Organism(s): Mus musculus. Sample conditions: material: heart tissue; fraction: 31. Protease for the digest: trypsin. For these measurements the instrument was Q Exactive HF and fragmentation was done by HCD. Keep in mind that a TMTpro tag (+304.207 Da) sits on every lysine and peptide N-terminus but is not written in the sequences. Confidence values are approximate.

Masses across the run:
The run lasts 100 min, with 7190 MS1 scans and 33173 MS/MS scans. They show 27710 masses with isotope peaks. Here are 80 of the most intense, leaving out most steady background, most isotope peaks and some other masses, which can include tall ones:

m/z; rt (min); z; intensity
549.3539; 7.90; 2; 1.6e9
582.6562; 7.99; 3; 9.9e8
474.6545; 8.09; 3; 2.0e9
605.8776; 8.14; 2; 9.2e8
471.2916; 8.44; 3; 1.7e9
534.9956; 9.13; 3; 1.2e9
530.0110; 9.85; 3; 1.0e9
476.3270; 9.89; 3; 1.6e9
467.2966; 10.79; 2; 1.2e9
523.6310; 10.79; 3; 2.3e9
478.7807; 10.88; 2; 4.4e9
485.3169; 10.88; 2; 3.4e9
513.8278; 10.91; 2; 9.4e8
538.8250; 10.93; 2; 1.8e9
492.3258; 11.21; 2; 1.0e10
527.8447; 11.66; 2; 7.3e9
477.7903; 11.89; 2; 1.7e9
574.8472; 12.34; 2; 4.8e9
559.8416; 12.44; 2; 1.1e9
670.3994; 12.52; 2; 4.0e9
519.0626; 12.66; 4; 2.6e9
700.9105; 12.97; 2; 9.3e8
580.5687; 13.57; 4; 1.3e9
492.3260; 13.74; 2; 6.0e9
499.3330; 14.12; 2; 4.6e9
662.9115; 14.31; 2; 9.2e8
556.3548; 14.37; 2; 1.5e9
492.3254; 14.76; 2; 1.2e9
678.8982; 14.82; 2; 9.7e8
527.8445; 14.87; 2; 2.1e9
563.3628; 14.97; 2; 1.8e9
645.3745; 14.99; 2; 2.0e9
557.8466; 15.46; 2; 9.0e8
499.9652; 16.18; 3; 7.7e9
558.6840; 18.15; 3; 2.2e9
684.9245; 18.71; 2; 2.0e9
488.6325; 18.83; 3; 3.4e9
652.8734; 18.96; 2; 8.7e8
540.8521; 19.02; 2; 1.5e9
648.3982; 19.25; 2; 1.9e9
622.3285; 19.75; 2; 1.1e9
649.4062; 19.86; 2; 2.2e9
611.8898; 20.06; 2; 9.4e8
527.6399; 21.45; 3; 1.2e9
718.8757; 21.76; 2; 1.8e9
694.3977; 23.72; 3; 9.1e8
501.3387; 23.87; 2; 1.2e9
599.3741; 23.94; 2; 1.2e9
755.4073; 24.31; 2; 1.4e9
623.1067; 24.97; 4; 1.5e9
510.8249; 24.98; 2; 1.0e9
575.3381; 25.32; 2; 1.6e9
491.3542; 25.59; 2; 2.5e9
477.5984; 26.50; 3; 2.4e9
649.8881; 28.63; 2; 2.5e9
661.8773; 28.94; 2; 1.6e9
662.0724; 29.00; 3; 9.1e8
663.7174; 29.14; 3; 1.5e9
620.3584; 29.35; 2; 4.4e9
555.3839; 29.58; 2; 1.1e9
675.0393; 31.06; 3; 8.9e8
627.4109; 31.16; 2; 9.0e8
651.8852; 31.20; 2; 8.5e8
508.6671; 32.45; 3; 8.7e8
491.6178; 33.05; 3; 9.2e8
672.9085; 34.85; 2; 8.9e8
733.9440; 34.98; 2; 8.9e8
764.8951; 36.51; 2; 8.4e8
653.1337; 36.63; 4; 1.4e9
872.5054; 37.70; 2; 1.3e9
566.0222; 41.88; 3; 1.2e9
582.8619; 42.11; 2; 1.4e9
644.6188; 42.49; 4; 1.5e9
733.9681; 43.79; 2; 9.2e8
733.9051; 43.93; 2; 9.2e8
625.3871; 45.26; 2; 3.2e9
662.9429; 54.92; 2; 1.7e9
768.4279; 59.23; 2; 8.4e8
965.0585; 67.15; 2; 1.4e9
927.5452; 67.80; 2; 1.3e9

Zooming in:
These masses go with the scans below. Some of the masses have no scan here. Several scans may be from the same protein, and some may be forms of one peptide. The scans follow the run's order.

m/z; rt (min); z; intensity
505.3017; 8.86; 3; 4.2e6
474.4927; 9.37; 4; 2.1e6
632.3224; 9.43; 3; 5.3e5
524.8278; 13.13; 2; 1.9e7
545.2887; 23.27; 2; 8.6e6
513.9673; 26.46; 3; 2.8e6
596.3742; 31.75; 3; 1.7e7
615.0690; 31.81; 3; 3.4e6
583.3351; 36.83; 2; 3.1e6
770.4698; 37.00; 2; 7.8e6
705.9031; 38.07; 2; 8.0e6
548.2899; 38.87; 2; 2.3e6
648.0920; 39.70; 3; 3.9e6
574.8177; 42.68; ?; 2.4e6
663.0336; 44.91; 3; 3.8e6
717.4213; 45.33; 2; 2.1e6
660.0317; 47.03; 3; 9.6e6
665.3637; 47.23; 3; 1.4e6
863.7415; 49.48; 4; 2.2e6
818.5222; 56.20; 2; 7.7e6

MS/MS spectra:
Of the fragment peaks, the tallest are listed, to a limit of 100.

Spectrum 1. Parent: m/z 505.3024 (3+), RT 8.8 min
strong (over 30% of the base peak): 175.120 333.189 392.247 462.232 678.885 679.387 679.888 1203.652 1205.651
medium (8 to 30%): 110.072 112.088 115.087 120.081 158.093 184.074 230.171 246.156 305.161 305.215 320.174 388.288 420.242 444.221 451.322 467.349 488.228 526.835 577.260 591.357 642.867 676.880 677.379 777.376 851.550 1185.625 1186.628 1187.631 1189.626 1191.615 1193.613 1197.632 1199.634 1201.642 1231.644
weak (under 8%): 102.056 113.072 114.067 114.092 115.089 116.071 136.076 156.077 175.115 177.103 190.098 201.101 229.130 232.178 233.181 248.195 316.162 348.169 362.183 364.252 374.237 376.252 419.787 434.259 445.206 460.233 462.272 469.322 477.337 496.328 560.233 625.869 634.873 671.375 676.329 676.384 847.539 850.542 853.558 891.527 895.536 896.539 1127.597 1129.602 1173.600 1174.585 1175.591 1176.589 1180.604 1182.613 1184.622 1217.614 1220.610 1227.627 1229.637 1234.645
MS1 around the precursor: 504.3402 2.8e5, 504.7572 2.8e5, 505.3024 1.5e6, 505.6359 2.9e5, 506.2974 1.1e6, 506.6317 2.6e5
Explained peaks:
imm E 102.056
imm R-NH3 112.088
y1-NH3 158.093
y1 175.120
y2-NH3 229.130
y2 246.156
intact tag 305.215
y3-NH3 316.162
y3 333.189
b2^2 419.787
y4-H2O 444.221
y4-NH3 445.206
y4 462.232
b3^2 469.322
b4^2 526.835
y5-NH3 560.233
y5 577.260
b5^2 591.357
b6-H2O^2 625.869
b6^2 634.873
y6 676.329
y7 777.376
Candidate sequences: {"KTVDESAR": "99%"}
Protein: Protein PALS2 (Pals2, Q9JLB0)

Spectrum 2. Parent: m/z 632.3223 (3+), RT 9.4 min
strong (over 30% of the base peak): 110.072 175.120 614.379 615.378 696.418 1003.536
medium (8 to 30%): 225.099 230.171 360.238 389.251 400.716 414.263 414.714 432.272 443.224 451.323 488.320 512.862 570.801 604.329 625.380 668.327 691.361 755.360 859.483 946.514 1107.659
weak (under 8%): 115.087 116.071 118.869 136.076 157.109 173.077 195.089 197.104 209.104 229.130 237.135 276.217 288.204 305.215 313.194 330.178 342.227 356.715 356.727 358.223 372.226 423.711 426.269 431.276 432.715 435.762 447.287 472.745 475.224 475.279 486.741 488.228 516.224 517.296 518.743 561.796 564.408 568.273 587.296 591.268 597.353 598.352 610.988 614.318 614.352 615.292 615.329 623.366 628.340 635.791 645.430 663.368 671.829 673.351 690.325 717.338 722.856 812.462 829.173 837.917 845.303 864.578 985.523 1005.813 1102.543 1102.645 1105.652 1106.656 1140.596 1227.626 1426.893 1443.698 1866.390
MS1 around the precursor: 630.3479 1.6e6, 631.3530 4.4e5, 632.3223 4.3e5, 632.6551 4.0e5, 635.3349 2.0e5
Explained peaks:
imm H 110.072
imm Y 136.076
y1-H2O 157.109
y1 175.120
int HG 195.089
int SH-CO 197.104
int AH 209.104
int SH 225.099
int HV 237.135
y2 288.204
intact tag 305.215
y5^2 313.194
y3-NH3 372.226
y3 389.251
b6^2 475.224
y4 488.320
b7^2 518.743
y10-H2O^2 561.796
y10^2 570.801
b8-H2O^2 591.268
b3-CH4SO 604.329
prec-CH4SO^3 610.988
y11^2 614.318
y5 625.380
b9^2 635.791
b3 668.327
y12^2 671.829
b4-CH4SO 691.361
y6 696.418
b4 755.360
y7 859.483
y8 946.514
y9-H2O 985.523
y9 1003.536
y10 1140.596
y11 1227.626
y13 1443.698
Candidate sequences: {"M[+15.9949]TDSHGSYAHVTIR": "99%"}
Protein: von Willebrand factor A domain-containing protein 8 (Vwa8, Q8CC88)

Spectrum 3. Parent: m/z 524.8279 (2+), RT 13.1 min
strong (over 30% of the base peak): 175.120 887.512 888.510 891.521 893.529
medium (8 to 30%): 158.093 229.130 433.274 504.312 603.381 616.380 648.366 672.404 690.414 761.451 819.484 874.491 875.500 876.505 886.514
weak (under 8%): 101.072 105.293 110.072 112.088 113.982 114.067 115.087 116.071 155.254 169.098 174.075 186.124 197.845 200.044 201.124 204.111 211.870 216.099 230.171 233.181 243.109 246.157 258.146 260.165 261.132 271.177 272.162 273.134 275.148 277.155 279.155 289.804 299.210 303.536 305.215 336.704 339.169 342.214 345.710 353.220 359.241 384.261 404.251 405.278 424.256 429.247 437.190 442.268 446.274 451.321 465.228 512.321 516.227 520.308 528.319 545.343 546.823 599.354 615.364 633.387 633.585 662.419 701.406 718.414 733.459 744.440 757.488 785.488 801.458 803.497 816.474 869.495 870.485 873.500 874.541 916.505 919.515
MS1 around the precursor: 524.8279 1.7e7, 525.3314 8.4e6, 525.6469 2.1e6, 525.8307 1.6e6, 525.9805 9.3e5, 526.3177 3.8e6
Explained peaks:
imm Q 101.072
imm R-NH3 112.088
y1-NH3 158.093
y1 175.120
y2-NH3 229.130
y2 246.157
int AVS 258.146
int SLA 272.162
intact tag 305.215
y3-NH3 342.214
y3 359.241
a1 405.278
y4-NH3 429.247
b1 433.274
y4 446.274
b2 504.312
y5-NH3 528.319
y5 545.343
y6-NH3 599.354
b3 603.381
y6 616.380
a4 662.419
b4-H2O 672.404
b4 690.414
b5-H2O 785.488
b5 803.497
b6 874.541
Candidate sequences: {"QAVSLAR": "99%"}
Protein: Transcription elongation factor SPT6 (Supt6h, Q62383)

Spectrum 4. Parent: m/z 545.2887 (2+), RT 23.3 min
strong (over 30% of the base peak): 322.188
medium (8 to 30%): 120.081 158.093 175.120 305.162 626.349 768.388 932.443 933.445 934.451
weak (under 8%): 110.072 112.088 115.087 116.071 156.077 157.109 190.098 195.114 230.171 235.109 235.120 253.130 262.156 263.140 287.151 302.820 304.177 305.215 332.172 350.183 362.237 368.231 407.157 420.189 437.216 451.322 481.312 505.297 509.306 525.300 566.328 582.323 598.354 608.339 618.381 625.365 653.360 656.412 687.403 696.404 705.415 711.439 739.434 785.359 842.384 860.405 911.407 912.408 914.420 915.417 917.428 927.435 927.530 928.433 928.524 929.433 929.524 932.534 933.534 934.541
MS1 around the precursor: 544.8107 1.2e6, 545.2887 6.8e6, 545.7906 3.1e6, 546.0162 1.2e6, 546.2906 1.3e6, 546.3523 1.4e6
Explained peaks:
imm R-NH3 112.088
imm F 120.081
y1-H2O 157.109
y1-NH3 158.093
y1 175.120
y2-H2O 304.177
y2-NH3 305.162
intact tag 305.215
y2 322.188
b1 362.237
int FGSD 407.157
y3-NH3 420.189
y3 437.216
a2 481.312
b2 509.306
b3 566.328
a4 625.365
b4 653.360
b5 768.388
Candidate sequences: {"GFGSDFR": "99%"}
Protein: Beta-hexosaminidase subunit beta (Hexb, P20060)

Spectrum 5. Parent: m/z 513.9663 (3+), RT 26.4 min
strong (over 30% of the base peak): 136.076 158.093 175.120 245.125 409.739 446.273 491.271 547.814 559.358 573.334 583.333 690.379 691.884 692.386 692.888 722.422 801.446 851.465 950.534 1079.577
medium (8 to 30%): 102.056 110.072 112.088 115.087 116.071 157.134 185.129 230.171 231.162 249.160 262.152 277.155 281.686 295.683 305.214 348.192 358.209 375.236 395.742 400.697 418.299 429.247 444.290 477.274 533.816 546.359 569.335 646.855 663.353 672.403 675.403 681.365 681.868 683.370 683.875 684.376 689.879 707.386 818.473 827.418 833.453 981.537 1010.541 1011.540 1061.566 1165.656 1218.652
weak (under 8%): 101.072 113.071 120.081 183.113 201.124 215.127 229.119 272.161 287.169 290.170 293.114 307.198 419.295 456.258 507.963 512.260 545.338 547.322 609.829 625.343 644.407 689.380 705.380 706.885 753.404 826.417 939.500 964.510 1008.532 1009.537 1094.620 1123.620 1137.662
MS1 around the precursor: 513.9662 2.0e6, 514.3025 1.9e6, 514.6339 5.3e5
Explained peaks:
imm E 102.056
imm R-NH3 112.088
imm Y 136.076
int IA-CO 157.134
y1-NH3 158.093
y1 175.120
int LS-H2O 183.113
int IA 185.129
int LS 201.124
y4-NH3^2 215.127
int EV 229.119
b1^2 231.162
y2-NH3 245.125
int YI-CO 249.160
y2 262.152
int ALS 272.161
int YI 277.155
b2-NH3^2 287.169
int EY 293.114
b2^2 295.683
intact tag 305.214
int YIA 348.192
y3-NH3 358.209
y3 375.236
b4^2 409.739
y4-NH3 429.247
y4 446.273
b5^2 491.271
prec-H2O^3 507.963
b6^2 547.814
y5 559.358
b2-NH3 573.334
b7^2 583.333
b3-NH3 672.403
y6 722.422
b4-NH3 801.446
b4 818.473
y7-H2O 833.453
y7 851.465
y8 950.534
b5-NH3 964.510
b5 981.537
y9-H2O 1061.566
y9 1079.577
b6 1094.620
a7 1137.662
b7 1165.656
Candidate sequences: {"REVEYIALSR": "99%"}
Protein: von Willebrand factor A domain-containing protein 8 (Vwa8, Q8CC88)

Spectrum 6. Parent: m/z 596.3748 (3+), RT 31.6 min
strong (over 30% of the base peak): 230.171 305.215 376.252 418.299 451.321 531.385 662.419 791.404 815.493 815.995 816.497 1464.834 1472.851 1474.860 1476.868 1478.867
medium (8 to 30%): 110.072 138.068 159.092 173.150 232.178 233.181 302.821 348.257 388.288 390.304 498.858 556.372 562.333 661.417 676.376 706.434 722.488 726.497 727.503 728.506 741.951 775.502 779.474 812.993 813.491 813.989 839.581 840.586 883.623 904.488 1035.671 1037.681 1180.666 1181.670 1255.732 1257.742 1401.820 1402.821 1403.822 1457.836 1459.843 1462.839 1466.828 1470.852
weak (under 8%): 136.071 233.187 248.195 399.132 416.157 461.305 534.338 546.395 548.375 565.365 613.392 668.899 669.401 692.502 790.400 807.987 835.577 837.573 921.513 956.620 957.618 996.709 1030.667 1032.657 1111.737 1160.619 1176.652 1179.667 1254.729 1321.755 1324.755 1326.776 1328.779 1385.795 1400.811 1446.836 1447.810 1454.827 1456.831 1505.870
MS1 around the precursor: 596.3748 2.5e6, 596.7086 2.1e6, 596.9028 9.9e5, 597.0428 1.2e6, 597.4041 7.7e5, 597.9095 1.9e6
Explained peaks:
imm W 159.092
intact tag 305.215
a1 348.257
b1 376.252
int WND 416.157
y1 451.321
y3^2 498.858
a2 534.338
y4^2 556.372
b2 562.333
y5^2 613.392
b6^2 668.899
b3 676.376
y6^2 706.434
b4 791.404
y2 883.623
b5 904.488
y3 996.709
y4 1111.737
Candidate sequences: {"AWNDIKK": "99%"}
Protein: Large ribosomal subunit protein uL4 (Rpl4, Q9D8E6)

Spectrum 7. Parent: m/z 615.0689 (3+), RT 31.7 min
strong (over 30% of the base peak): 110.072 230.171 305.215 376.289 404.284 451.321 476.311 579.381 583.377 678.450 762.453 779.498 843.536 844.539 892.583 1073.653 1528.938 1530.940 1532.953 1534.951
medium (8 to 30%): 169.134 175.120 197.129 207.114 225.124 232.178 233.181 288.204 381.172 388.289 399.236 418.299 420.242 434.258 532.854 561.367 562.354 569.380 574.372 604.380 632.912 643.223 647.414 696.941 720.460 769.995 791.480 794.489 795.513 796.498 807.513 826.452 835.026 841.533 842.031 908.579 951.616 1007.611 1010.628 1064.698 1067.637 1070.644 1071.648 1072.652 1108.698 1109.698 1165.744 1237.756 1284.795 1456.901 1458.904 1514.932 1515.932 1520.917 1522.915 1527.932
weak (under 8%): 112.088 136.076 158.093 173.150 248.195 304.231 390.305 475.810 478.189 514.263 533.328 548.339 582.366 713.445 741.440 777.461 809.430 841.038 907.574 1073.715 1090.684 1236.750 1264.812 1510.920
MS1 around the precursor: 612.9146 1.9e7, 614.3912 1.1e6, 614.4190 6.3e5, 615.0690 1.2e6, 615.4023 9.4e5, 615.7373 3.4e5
Explained peaks:
intact tag 305.215
a1 376.289
b1 404.284
y1 451.321
b3^2 476.311
b4^2 532.854
y2-H2O 561.367
y2-NH3 562.354
b5-H2O^2 574.372
y2 579.381
b5^2 583.377
b6^2 632.912
y3 678.450
b7^2 696.941
y7^2 720.460
y4 779.498
y5 892.583
b3 951.616
y6 1007.611
b4 1064.698
b5 1165.744
b6 1264.812
Candidate sequences: {"VKDLTVQK": "99%"}
Protein: Aspartate--tRNA ligase, cytoplasmic (Dars1, Q922B2)

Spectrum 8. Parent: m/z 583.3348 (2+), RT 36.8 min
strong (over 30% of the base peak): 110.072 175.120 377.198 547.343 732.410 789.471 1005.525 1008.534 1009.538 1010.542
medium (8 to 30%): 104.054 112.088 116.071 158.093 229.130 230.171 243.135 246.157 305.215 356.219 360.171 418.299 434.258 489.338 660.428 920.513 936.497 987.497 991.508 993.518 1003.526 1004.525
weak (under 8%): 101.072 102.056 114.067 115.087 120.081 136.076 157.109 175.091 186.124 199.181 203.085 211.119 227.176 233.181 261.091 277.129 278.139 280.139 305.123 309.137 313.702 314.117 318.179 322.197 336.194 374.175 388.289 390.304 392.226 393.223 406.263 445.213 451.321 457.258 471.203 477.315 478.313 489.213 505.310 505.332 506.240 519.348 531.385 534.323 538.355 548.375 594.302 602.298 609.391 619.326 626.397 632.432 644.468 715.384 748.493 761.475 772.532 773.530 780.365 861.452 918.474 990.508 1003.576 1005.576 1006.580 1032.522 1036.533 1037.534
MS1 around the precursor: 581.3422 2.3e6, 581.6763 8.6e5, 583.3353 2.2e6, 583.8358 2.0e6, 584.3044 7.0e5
Explained peaks:
imm E 102.056
imm M 104.054
imm R-NH3 112.088
y1-H2O 157.109
y1-NH3 158.093
y1 175.120
y2-NH3 229.130
y2 246.157
intact tag 305.215
int LLE 356.219
y3-NH3 360.171
int LEM 374.175
y3 377.198
a1 406.263
b1 434.258
int LEMA 445.213
y4-NH3 489.213
y4 506.240
a2 519.348
b2 547.343
y5-NH3 602.298
y5 619.326
a3 632.432
b3 660.428
y6-NH3 715.384
y6 732.410
a4 761.475
b4 789.471
b5 920.513
Candidate sequences: {"ELLEMAR": "99%"}
Protein: Interferon regulatory factor 3 (Irf3, P70671)

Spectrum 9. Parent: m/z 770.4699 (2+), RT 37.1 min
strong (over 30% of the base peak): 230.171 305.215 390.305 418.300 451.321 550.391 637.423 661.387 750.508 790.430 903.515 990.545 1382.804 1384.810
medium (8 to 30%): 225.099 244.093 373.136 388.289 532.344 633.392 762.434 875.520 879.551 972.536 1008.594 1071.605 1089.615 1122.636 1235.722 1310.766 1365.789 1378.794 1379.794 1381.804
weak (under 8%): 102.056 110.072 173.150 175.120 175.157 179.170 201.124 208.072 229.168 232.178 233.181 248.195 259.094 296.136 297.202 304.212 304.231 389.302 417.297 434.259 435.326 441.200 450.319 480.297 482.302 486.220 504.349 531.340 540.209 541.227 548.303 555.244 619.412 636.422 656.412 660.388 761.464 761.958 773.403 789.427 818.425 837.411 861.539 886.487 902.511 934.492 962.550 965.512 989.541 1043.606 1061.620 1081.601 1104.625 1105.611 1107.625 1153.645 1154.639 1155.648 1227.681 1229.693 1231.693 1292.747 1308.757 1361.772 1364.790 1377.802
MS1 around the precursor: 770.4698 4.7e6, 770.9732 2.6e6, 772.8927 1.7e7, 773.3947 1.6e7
Explained peaks:
imm E 102.056
int IS 201.124
int NE 244.093
int EE 259.094
intact tag 305.215
int NEE 373.136
a1 390.305
b1 418.300
y1 451.321
int NEEI 486.220
a2 504.349
b2 532.344
y2 550.391
y3-H2O 619.412
a3 633.392
y3 637.423
b3 661.387
y4 750.508
prec-H2O^2 761.464
prec-NH3^2 761.958
a4 762.434
b4-NH3 773.403
b4 790.430
y5-H2O 861.539
a5 875.520
y5 879.551
b5-NH3 886.487
b5 903.515
a6 962.550
b6-H2O 972.536
b6 990.545
y6 1008.594
a7 1061.620
b7-H2O 1071.605
b7 1089.615
y7-H2O 1104.625
y7-NH3 1105.611
y7 1122.636
Candidate sequences: {"INEEISVK": "99%"}
Protein: Heterogeneous nuclear ribonucleoprotein U-like protein 1 (Hnrnpul1, Q8VDM6)

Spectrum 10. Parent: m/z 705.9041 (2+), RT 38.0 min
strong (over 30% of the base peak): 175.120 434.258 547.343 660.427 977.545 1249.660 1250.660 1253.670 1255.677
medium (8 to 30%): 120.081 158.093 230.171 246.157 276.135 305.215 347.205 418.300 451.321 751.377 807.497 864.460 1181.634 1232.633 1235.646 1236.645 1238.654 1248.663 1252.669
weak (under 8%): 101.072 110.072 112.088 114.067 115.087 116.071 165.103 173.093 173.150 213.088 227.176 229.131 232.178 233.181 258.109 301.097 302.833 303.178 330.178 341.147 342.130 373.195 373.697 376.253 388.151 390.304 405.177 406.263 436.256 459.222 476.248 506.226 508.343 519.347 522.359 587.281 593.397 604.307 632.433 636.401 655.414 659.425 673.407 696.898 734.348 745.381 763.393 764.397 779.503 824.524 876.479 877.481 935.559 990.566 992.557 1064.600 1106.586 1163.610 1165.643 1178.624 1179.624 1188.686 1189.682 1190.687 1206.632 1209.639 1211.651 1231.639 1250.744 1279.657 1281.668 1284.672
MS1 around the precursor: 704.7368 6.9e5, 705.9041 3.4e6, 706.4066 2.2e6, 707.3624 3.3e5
Explained peaks:
imm Q 101.072
imm R-NH3 112.088
imm F 120.081
y1-NH3 158.093
y1 175.120
y2-NH3 229.131
y2 246.157
intact tag 305.215
y3-NH3 330.178
y3 347.205
int FQE 405.177
a1 406.263
b1 434.258
y4-NH3 459.222
y4 476.248
int FQET 506.226
a2 519.347
b2 547.343
y5-NH3 587.281
y5 604.307
a3 632.433
b3 660.427
prec-H2O^2 696.898
y6-NH3 734.348
y6 751.377
a4 779.503
b4 807.497
y7 864.460
b5 935.559
y8 977.545
b6 1064.600
b7 1165.643
Candidate sequences: {"ELIFQETAR": "99%"}
Protein: Mitogen-activated protein kinase 3 (Mapk3, Q63844)

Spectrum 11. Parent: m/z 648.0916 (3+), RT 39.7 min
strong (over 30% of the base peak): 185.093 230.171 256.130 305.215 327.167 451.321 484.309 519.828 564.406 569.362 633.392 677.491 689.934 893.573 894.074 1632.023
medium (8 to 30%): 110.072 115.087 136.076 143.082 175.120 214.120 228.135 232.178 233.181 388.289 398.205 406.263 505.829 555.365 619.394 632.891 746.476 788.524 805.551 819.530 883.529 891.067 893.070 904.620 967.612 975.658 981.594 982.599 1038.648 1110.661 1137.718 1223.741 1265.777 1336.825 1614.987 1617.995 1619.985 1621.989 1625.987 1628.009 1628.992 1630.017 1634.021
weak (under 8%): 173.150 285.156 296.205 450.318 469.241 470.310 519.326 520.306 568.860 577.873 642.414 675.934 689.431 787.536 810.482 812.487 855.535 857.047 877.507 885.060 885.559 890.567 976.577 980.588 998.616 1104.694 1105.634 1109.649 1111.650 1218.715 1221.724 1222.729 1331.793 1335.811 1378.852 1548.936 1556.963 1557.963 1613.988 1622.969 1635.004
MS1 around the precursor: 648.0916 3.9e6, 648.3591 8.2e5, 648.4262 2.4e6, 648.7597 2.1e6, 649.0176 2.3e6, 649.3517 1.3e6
Explained peaks:
intact tag 305.215
b1 406.263
y1 451.321
b3^2 484.309
b4^2 519.828
y2 564.406
b5^2 569.362
b6^2 633.392
prec-NH3^3 642.414
y3 677.491
b7^2 689.934
b8^2 746.476
y4-H2O 787.536
y4-NH3 788.524
y4 805.551
y5 904.620
b3 967.612
y6 975.658
b4 1038.648
y7 1104.694
b5 1137.718
b6 1265.777
b7 1378.852
Candidate sequences: {"TKEAVQLLK": "99%"}
Protein: Large ribosomal subunit protein uL4 (Rpl4, Q9D8E6)

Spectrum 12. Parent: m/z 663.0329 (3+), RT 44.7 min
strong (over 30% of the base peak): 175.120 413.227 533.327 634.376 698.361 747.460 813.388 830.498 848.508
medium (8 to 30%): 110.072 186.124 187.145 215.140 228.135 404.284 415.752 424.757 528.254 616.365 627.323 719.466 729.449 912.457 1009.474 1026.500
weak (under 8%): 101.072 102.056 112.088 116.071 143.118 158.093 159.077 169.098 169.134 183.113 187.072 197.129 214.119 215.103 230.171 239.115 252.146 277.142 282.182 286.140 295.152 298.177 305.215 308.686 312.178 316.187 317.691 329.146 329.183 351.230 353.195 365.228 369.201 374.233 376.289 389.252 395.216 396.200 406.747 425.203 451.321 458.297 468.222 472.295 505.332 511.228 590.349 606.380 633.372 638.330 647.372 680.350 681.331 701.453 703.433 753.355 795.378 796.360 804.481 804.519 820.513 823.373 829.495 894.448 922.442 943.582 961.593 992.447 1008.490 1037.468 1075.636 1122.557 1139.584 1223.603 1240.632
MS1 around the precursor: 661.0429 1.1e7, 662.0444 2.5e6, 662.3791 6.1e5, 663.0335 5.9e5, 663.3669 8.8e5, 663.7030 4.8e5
Explained peaks:
imm E 102.056
imm H 110.072
imm R-NH3 112.088
y1-NH3 158.093
int DA-CO 159.077
y1 175.120
int NV-CO 186.124
int DA 187.072
int TI-CO 187.145
int TI-H2O 197.129
int NV 214.119
int VD 215.103
int TI 215.140
int LN 228.135
int TH 239.115
int VDA 286.140
y2-NH3 295.152
int TIT-H2O 298.177
intact tag 305.215
y2 312.178
int TIT 316.187
int NVD 329.146
int TLN 329.183
a1 376.289
y3-H2O 395.216
y3-NH3 396.200
b1 404.284
y3 413.227
a2 505.332
y4-NH3 511.228
y4 528.254
b2 533.327
a3 606.380
b3-H2O 616.365
y5 627.323
b3 634.376
y6-H2O 680.350
y6-NH3 681.331
y6 698.361
a4 719.466
b4-H2O 729.449
b4 747.460
y7-H2O 795.378
y7-NH3 796.360
y7 813.388
a5 820.513
b5-H2O 830.498
b5 848.508
y8-H2O 894.448
y8 912.457
b6-H2O 943.582
b6 961.593
y9-H2O 1008.490
y9-NH3 1009.474
y9 1026.500
b7 1075.636
y10-NH3 1122.557
y10 1139.584
y11-NH3 1223.603
y11 1240.632
Candidate sequences: {"VETITLNVDAVDTHR": "99%"}
Protein: 6-phosphofructo-2-kinase/fructose-2,6-bisphosphatase 2 (Pfkfb2, P70265)

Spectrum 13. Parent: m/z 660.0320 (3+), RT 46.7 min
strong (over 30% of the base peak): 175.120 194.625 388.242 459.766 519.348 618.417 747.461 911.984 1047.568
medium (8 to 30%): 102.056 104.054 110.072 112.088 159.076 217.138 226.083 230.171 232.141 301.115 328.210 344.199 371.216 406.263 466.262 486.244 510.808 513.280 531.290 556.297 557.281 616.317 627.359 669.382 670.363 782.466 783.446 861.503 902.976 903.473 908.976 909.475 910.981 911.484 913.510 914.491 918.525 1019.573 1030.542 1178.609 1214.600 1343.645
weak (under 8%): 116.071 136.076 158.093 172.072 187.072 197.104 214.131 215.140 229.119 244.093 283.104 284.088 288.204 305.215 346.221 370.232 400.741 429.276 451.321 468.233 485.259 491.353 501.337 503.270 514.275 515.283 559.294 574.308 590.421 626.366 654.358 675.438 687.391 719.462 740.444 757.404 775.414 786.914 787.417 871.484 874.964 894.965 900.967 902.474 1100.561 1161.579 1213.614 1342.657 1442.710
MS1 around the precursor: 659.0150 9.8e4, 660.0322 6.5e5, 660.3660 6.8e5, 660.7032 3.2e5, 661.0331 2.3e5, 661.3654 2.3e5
Explained peaks:
imm E 102.056
imm M 104.054
imm R-NH3 112.088
y1-NH3 158.093
int GE-CO 159.076
int NG 172.072
y1 175.120
int GE 187.072
y3^2 194.625
int GR 214.131
int EN-H2O 226.083
int VE 229.119
int EN 244.093
int ENG-H2O 283.104
int ENG 301.115
intact tag 305.215
y6^2 344.199
y3-H2O 370.232
y3-NH3 371.216
y3 388.242
y7^2 400.741
b1 406.263
y8^2 466.262
y4-H2O 485.259
y4-NH3 486.244
a2 491.353
b2-H2O 501.337
y4 503.270
b2 519.348
y5-H2O 556.297
y5-NH3 557.281
y10^2 559.294
y5 574.308
a3 590.421
y11^2 616.317
b3 618.417
prec-NH3^3 654.358
y6-H2O 669.382
y6-NH3 670.363
y6 687.391
a4 719.462
b4 747.461
y7-H2O 782.466
y7-NH3 783.446
y14^2 786.914
y14^2 iso1 787.417
b5 861.503
y8-H2O 913.510
y8-NH3 914.491
b6 918.525
a7 1019.573
b7-NH3 1030.542
b7 1047.568
y10-NH3 1100.561
b8-NH3 1161.579
b8 1178.609
y11-H2O 1213.614
y11-NH3 1214.600
y12-H2O 1342.657
y12-NH3 1343.645
y13-NH3 1442.710
Candidate sequences: {"TLVENGEMILADGRR": "99%"}
Protein: von Willebrand factor A domain-containing protein 8 (Vwa8, Q8CC88)

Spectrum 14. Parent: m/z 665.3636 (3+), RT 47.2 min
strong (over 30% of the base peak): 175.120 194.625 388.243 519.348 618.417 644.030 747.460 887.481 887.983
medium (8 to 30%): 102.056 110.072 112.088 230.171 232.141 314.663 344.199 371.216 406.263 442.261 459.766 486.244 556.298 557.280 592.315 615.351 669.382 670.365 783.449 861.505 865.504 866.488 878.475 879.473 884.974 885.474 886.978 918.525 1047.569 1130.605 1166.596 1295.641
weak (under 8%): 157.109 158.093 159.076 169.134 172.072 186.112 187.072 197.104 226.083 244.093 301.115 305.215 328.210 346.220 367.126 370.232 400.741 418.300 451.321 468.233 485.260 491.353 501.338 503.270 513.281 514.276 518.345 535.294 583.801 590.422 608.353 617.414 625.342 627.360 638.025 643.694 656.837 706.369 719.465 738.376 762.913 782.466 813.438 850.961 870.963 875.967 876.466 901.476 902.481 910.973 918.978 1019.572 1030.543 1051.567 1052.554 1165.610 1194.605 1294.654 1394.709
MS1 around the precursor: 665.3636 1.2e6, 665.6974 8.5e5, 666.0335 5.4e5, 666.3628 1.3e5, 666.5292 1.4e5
Relative to scan 13, the neutral mass is about 15.99 Da heavier. The peaks in common include that scan's b6, b7, y1, y3, y3^2, y4, y6^2 and y7^2. Moved by the same mass: scan 13's b8 to 1194.605.
Explained peaks:
imm E 102.056
imm R-NH3 112.088
y1-H2O 157.109
y1-NH3 158.093
int GE-CO 159.076
int NG 172.072
y1 175.120
y3-NH3^2 186.112
int GE 187.072
y3^2 194.625
int EN-H2O 226.083
int EN 244.093
int ENG 301.115
intact tag 305.215
y6^2 344.199
y3-H2O 370.232
y3-NH3 371.216
y3 388.243
y7^2 400.741
b1 406.263
y4-H2O 485.260
y4-NH3 486.244
a2 491.353
b2-H2O 501.338
y4 503.270
b2 519.348
y5-H2O 556.298
y5-NH3 557.280
a3 590.422
b3 618.417
prec-CH4SO^3 644.030
y6-H2O 669.382
y6-NH3 670.365
y13-CH4SO^2 706.369
a4 719.465
y13^2 738.376
b4 747.460
y7-H2O 782.466
y7-NH3 783.449
b5 861.505
b14-H2O^2 901.476
b6 918.525
a7 1019.572
b7-NH3 1030.543
b7 1047.569
b8-CH4SO 1130.605
b8 1194.605
Candidate sequences: {"TLVENGEM[+15.9949]ILADGRR": "99%"}
Protein: von Willebrand factor A domain-containing protein 8 (Vwa8, Q8CC88)

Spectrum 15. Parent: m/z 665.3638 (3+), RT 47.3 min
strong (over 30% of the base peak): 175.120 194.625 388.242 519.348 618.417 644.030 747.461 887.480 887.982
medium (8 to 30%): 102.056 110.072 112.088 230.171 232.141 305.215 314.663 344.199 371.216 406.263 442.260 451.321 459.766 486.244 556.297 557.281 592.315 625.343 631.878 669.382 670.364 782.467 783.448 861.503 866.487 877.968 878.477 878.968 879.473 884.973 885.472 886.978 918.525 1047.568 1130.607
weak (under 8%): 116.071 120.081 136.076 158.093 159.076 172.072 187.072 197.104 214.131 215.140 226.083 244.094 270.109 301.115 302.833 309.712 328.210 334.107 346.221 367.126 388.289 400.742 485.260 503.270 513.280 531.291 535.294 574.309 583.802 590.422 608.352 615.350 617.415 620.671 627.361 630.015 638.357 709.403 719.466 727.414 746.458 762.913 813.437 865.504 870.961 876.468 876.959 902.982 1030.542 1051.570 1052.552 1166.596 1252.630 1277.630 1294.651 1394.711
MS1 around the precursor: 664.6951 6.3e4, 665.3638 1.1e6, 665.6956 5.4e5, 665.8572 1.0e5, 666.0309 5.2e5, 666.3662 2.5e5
The same precursor as scan 14 and at about the same time. Recurring here: that scan's b6, b7, y1, y3, y3^2, y4, y6^2 and y7^2.
Explained peaks:
imm E 102.056
imm R-NH3 112.088
y1-NH3 158.093
int GE-CO 159.076
int NG 172.072
y1 175.120
int GE 187.072
y3^2 194.625
int GR 214.131
int EN-H2O 226.083
int EN 244.094
int ENG 301.115
intact tag 305.215
int GEM[+15.9949] 334.107
y6^2 344.199
y3-NH3 371.216
y3 388.242
y7^2 400.742
b1 406.263
y4-H2O 485.260
y4-NH3 486.244
y4 503.270
b2 519.348
y5-H2O 556.297
y5-NH3 557.281
y5 574.309
a3 590.422
b3 618.417
prec-CH4SO^3 644.030
y6-H2O 669.382
y6-NH3 670.364
a4 719.466
b4 747.461
y7-H2O 782.467
y7-NH3 783.448
b5 861.503
b6 918.525
b7-NH3 1030.542
b7 1047.568
b8-CH4SO 1130.607
Candidate sequences: {"TLVENGEM[+15.9949]ILADGRR": "99%"}
Protein: von Willebrand factor A domain-containing protein 8 (Vwa8, Q8CC88)

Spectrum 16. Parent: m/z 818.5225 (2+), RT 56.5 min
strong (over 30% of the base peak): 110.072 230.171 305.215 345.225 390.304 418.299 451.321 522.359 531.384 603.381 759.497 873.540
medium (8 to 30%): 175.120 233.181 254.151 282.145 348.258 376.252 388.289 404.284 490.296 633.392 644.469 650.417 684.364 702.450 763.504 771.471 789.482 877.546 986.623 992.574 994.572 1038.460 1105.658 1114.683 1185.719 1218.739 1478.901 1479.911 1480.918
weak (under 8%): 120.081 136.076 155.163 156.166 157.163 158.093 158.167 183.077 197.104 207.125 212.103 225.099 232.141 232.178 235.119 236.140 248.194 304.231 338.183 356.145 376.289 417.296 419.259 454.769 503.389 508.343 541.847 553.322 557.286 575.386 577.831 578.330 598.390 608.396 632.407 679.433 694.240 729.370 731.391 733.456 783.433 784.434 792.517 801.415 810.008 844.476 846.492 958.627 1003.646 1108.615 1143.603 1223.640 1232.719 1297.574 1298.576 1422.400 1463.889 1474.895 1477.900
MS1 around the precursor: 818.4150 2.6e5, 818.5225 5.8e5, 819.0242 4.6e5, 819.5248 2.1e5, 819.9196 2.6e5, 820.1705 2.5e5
Explained peaks:
intact tag 305.215
a1 390.304
b1 418.299
y1 451.321
a2 503.389
y2 522.359
b2 531.384
y3-H2O 632.407
y3-NH3 633.392
b3 644.469
y3 650.417
b4 759.497
y4 763.504
prec-NH3^2 810.008
b5 873.540
y5 877.546
a6 958.627
b6 986.623
y6 992.574
y7 1105.658
b7 1114.683
b8 1185.719
y8 1218.739
Candidate sequences: {"IILDNLQAK": "99%"}
Protein: von Willebrand factor A domain-containing protein 8 (Vwa8, Q8CC88)

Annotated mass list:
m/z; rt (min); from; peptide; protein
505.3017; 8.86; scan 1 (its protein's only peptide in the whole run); KTVDESAR; Pals2 (rests on one peptide)
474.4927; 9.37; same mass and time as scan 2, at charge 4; M[+15.9949]TDSHGSYAHVTIR; Vwa8
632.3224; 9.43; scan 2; M[+15.9949]TDSHGSYAHVTIR; Vwa8
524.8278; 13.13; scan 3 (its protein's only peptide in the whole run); QAVSLAR; Supt6h (rests on one peptide)
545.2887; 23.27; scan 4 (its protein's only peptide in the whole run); GFGSDFR; Hexb (rests on one peptide)
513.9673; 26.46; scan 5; REVEYIALSR; Vwa8
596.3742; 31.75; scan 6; AWNDIKK; Rpl4
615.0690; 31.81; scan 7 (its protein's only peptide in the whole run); VKDLTVQK; Dars1 (rests on one peptide)
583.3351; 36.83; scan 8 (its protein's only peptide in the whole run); ELLEMAR; Irf3 (rests on one peptide)
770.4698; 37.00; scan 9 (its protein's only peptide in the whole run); INEEISVK; Hnrnpul1 (rests on one peptide)
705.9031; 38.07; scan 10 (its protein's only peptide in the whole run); ELIFQETAR; Mapk3 (rests on one peptide)
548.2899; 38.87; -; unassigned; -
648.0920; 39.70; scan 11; TKEAVQLLK; Rpl4
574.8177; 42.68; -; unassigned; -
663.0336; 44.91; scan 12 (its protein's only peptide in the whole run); VETITLNVDAVDTHR; Pfkfb2 (rests on one peptide)
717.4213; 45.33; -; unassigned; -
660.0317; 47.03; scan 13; TLVENGEMILADGRR; Vwa8
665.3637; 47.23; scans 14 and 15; TLVENGEM[+15.9949]ILADGRR; Vwa8
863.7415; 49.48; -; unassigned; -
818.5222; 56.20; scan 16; IILDNLQAK; Vwa8

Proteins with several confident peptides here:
- Scans 2, 5, 13, 14, 15 and 16: 4 peptides of von Willebrand factor A domain-containing protein 8 (Vwa8, Q8CC88). These scans cover residues 128-137, 381-394, 861-875 and 1656-1664 of its 1905 residues.
- Scans 6 and 11: 2 peptides of Large ribosomal subunit protein uL4 (Rpl4, Q9D8E6). These scans cover residues 164-172 and 176-182 of its 419 residues.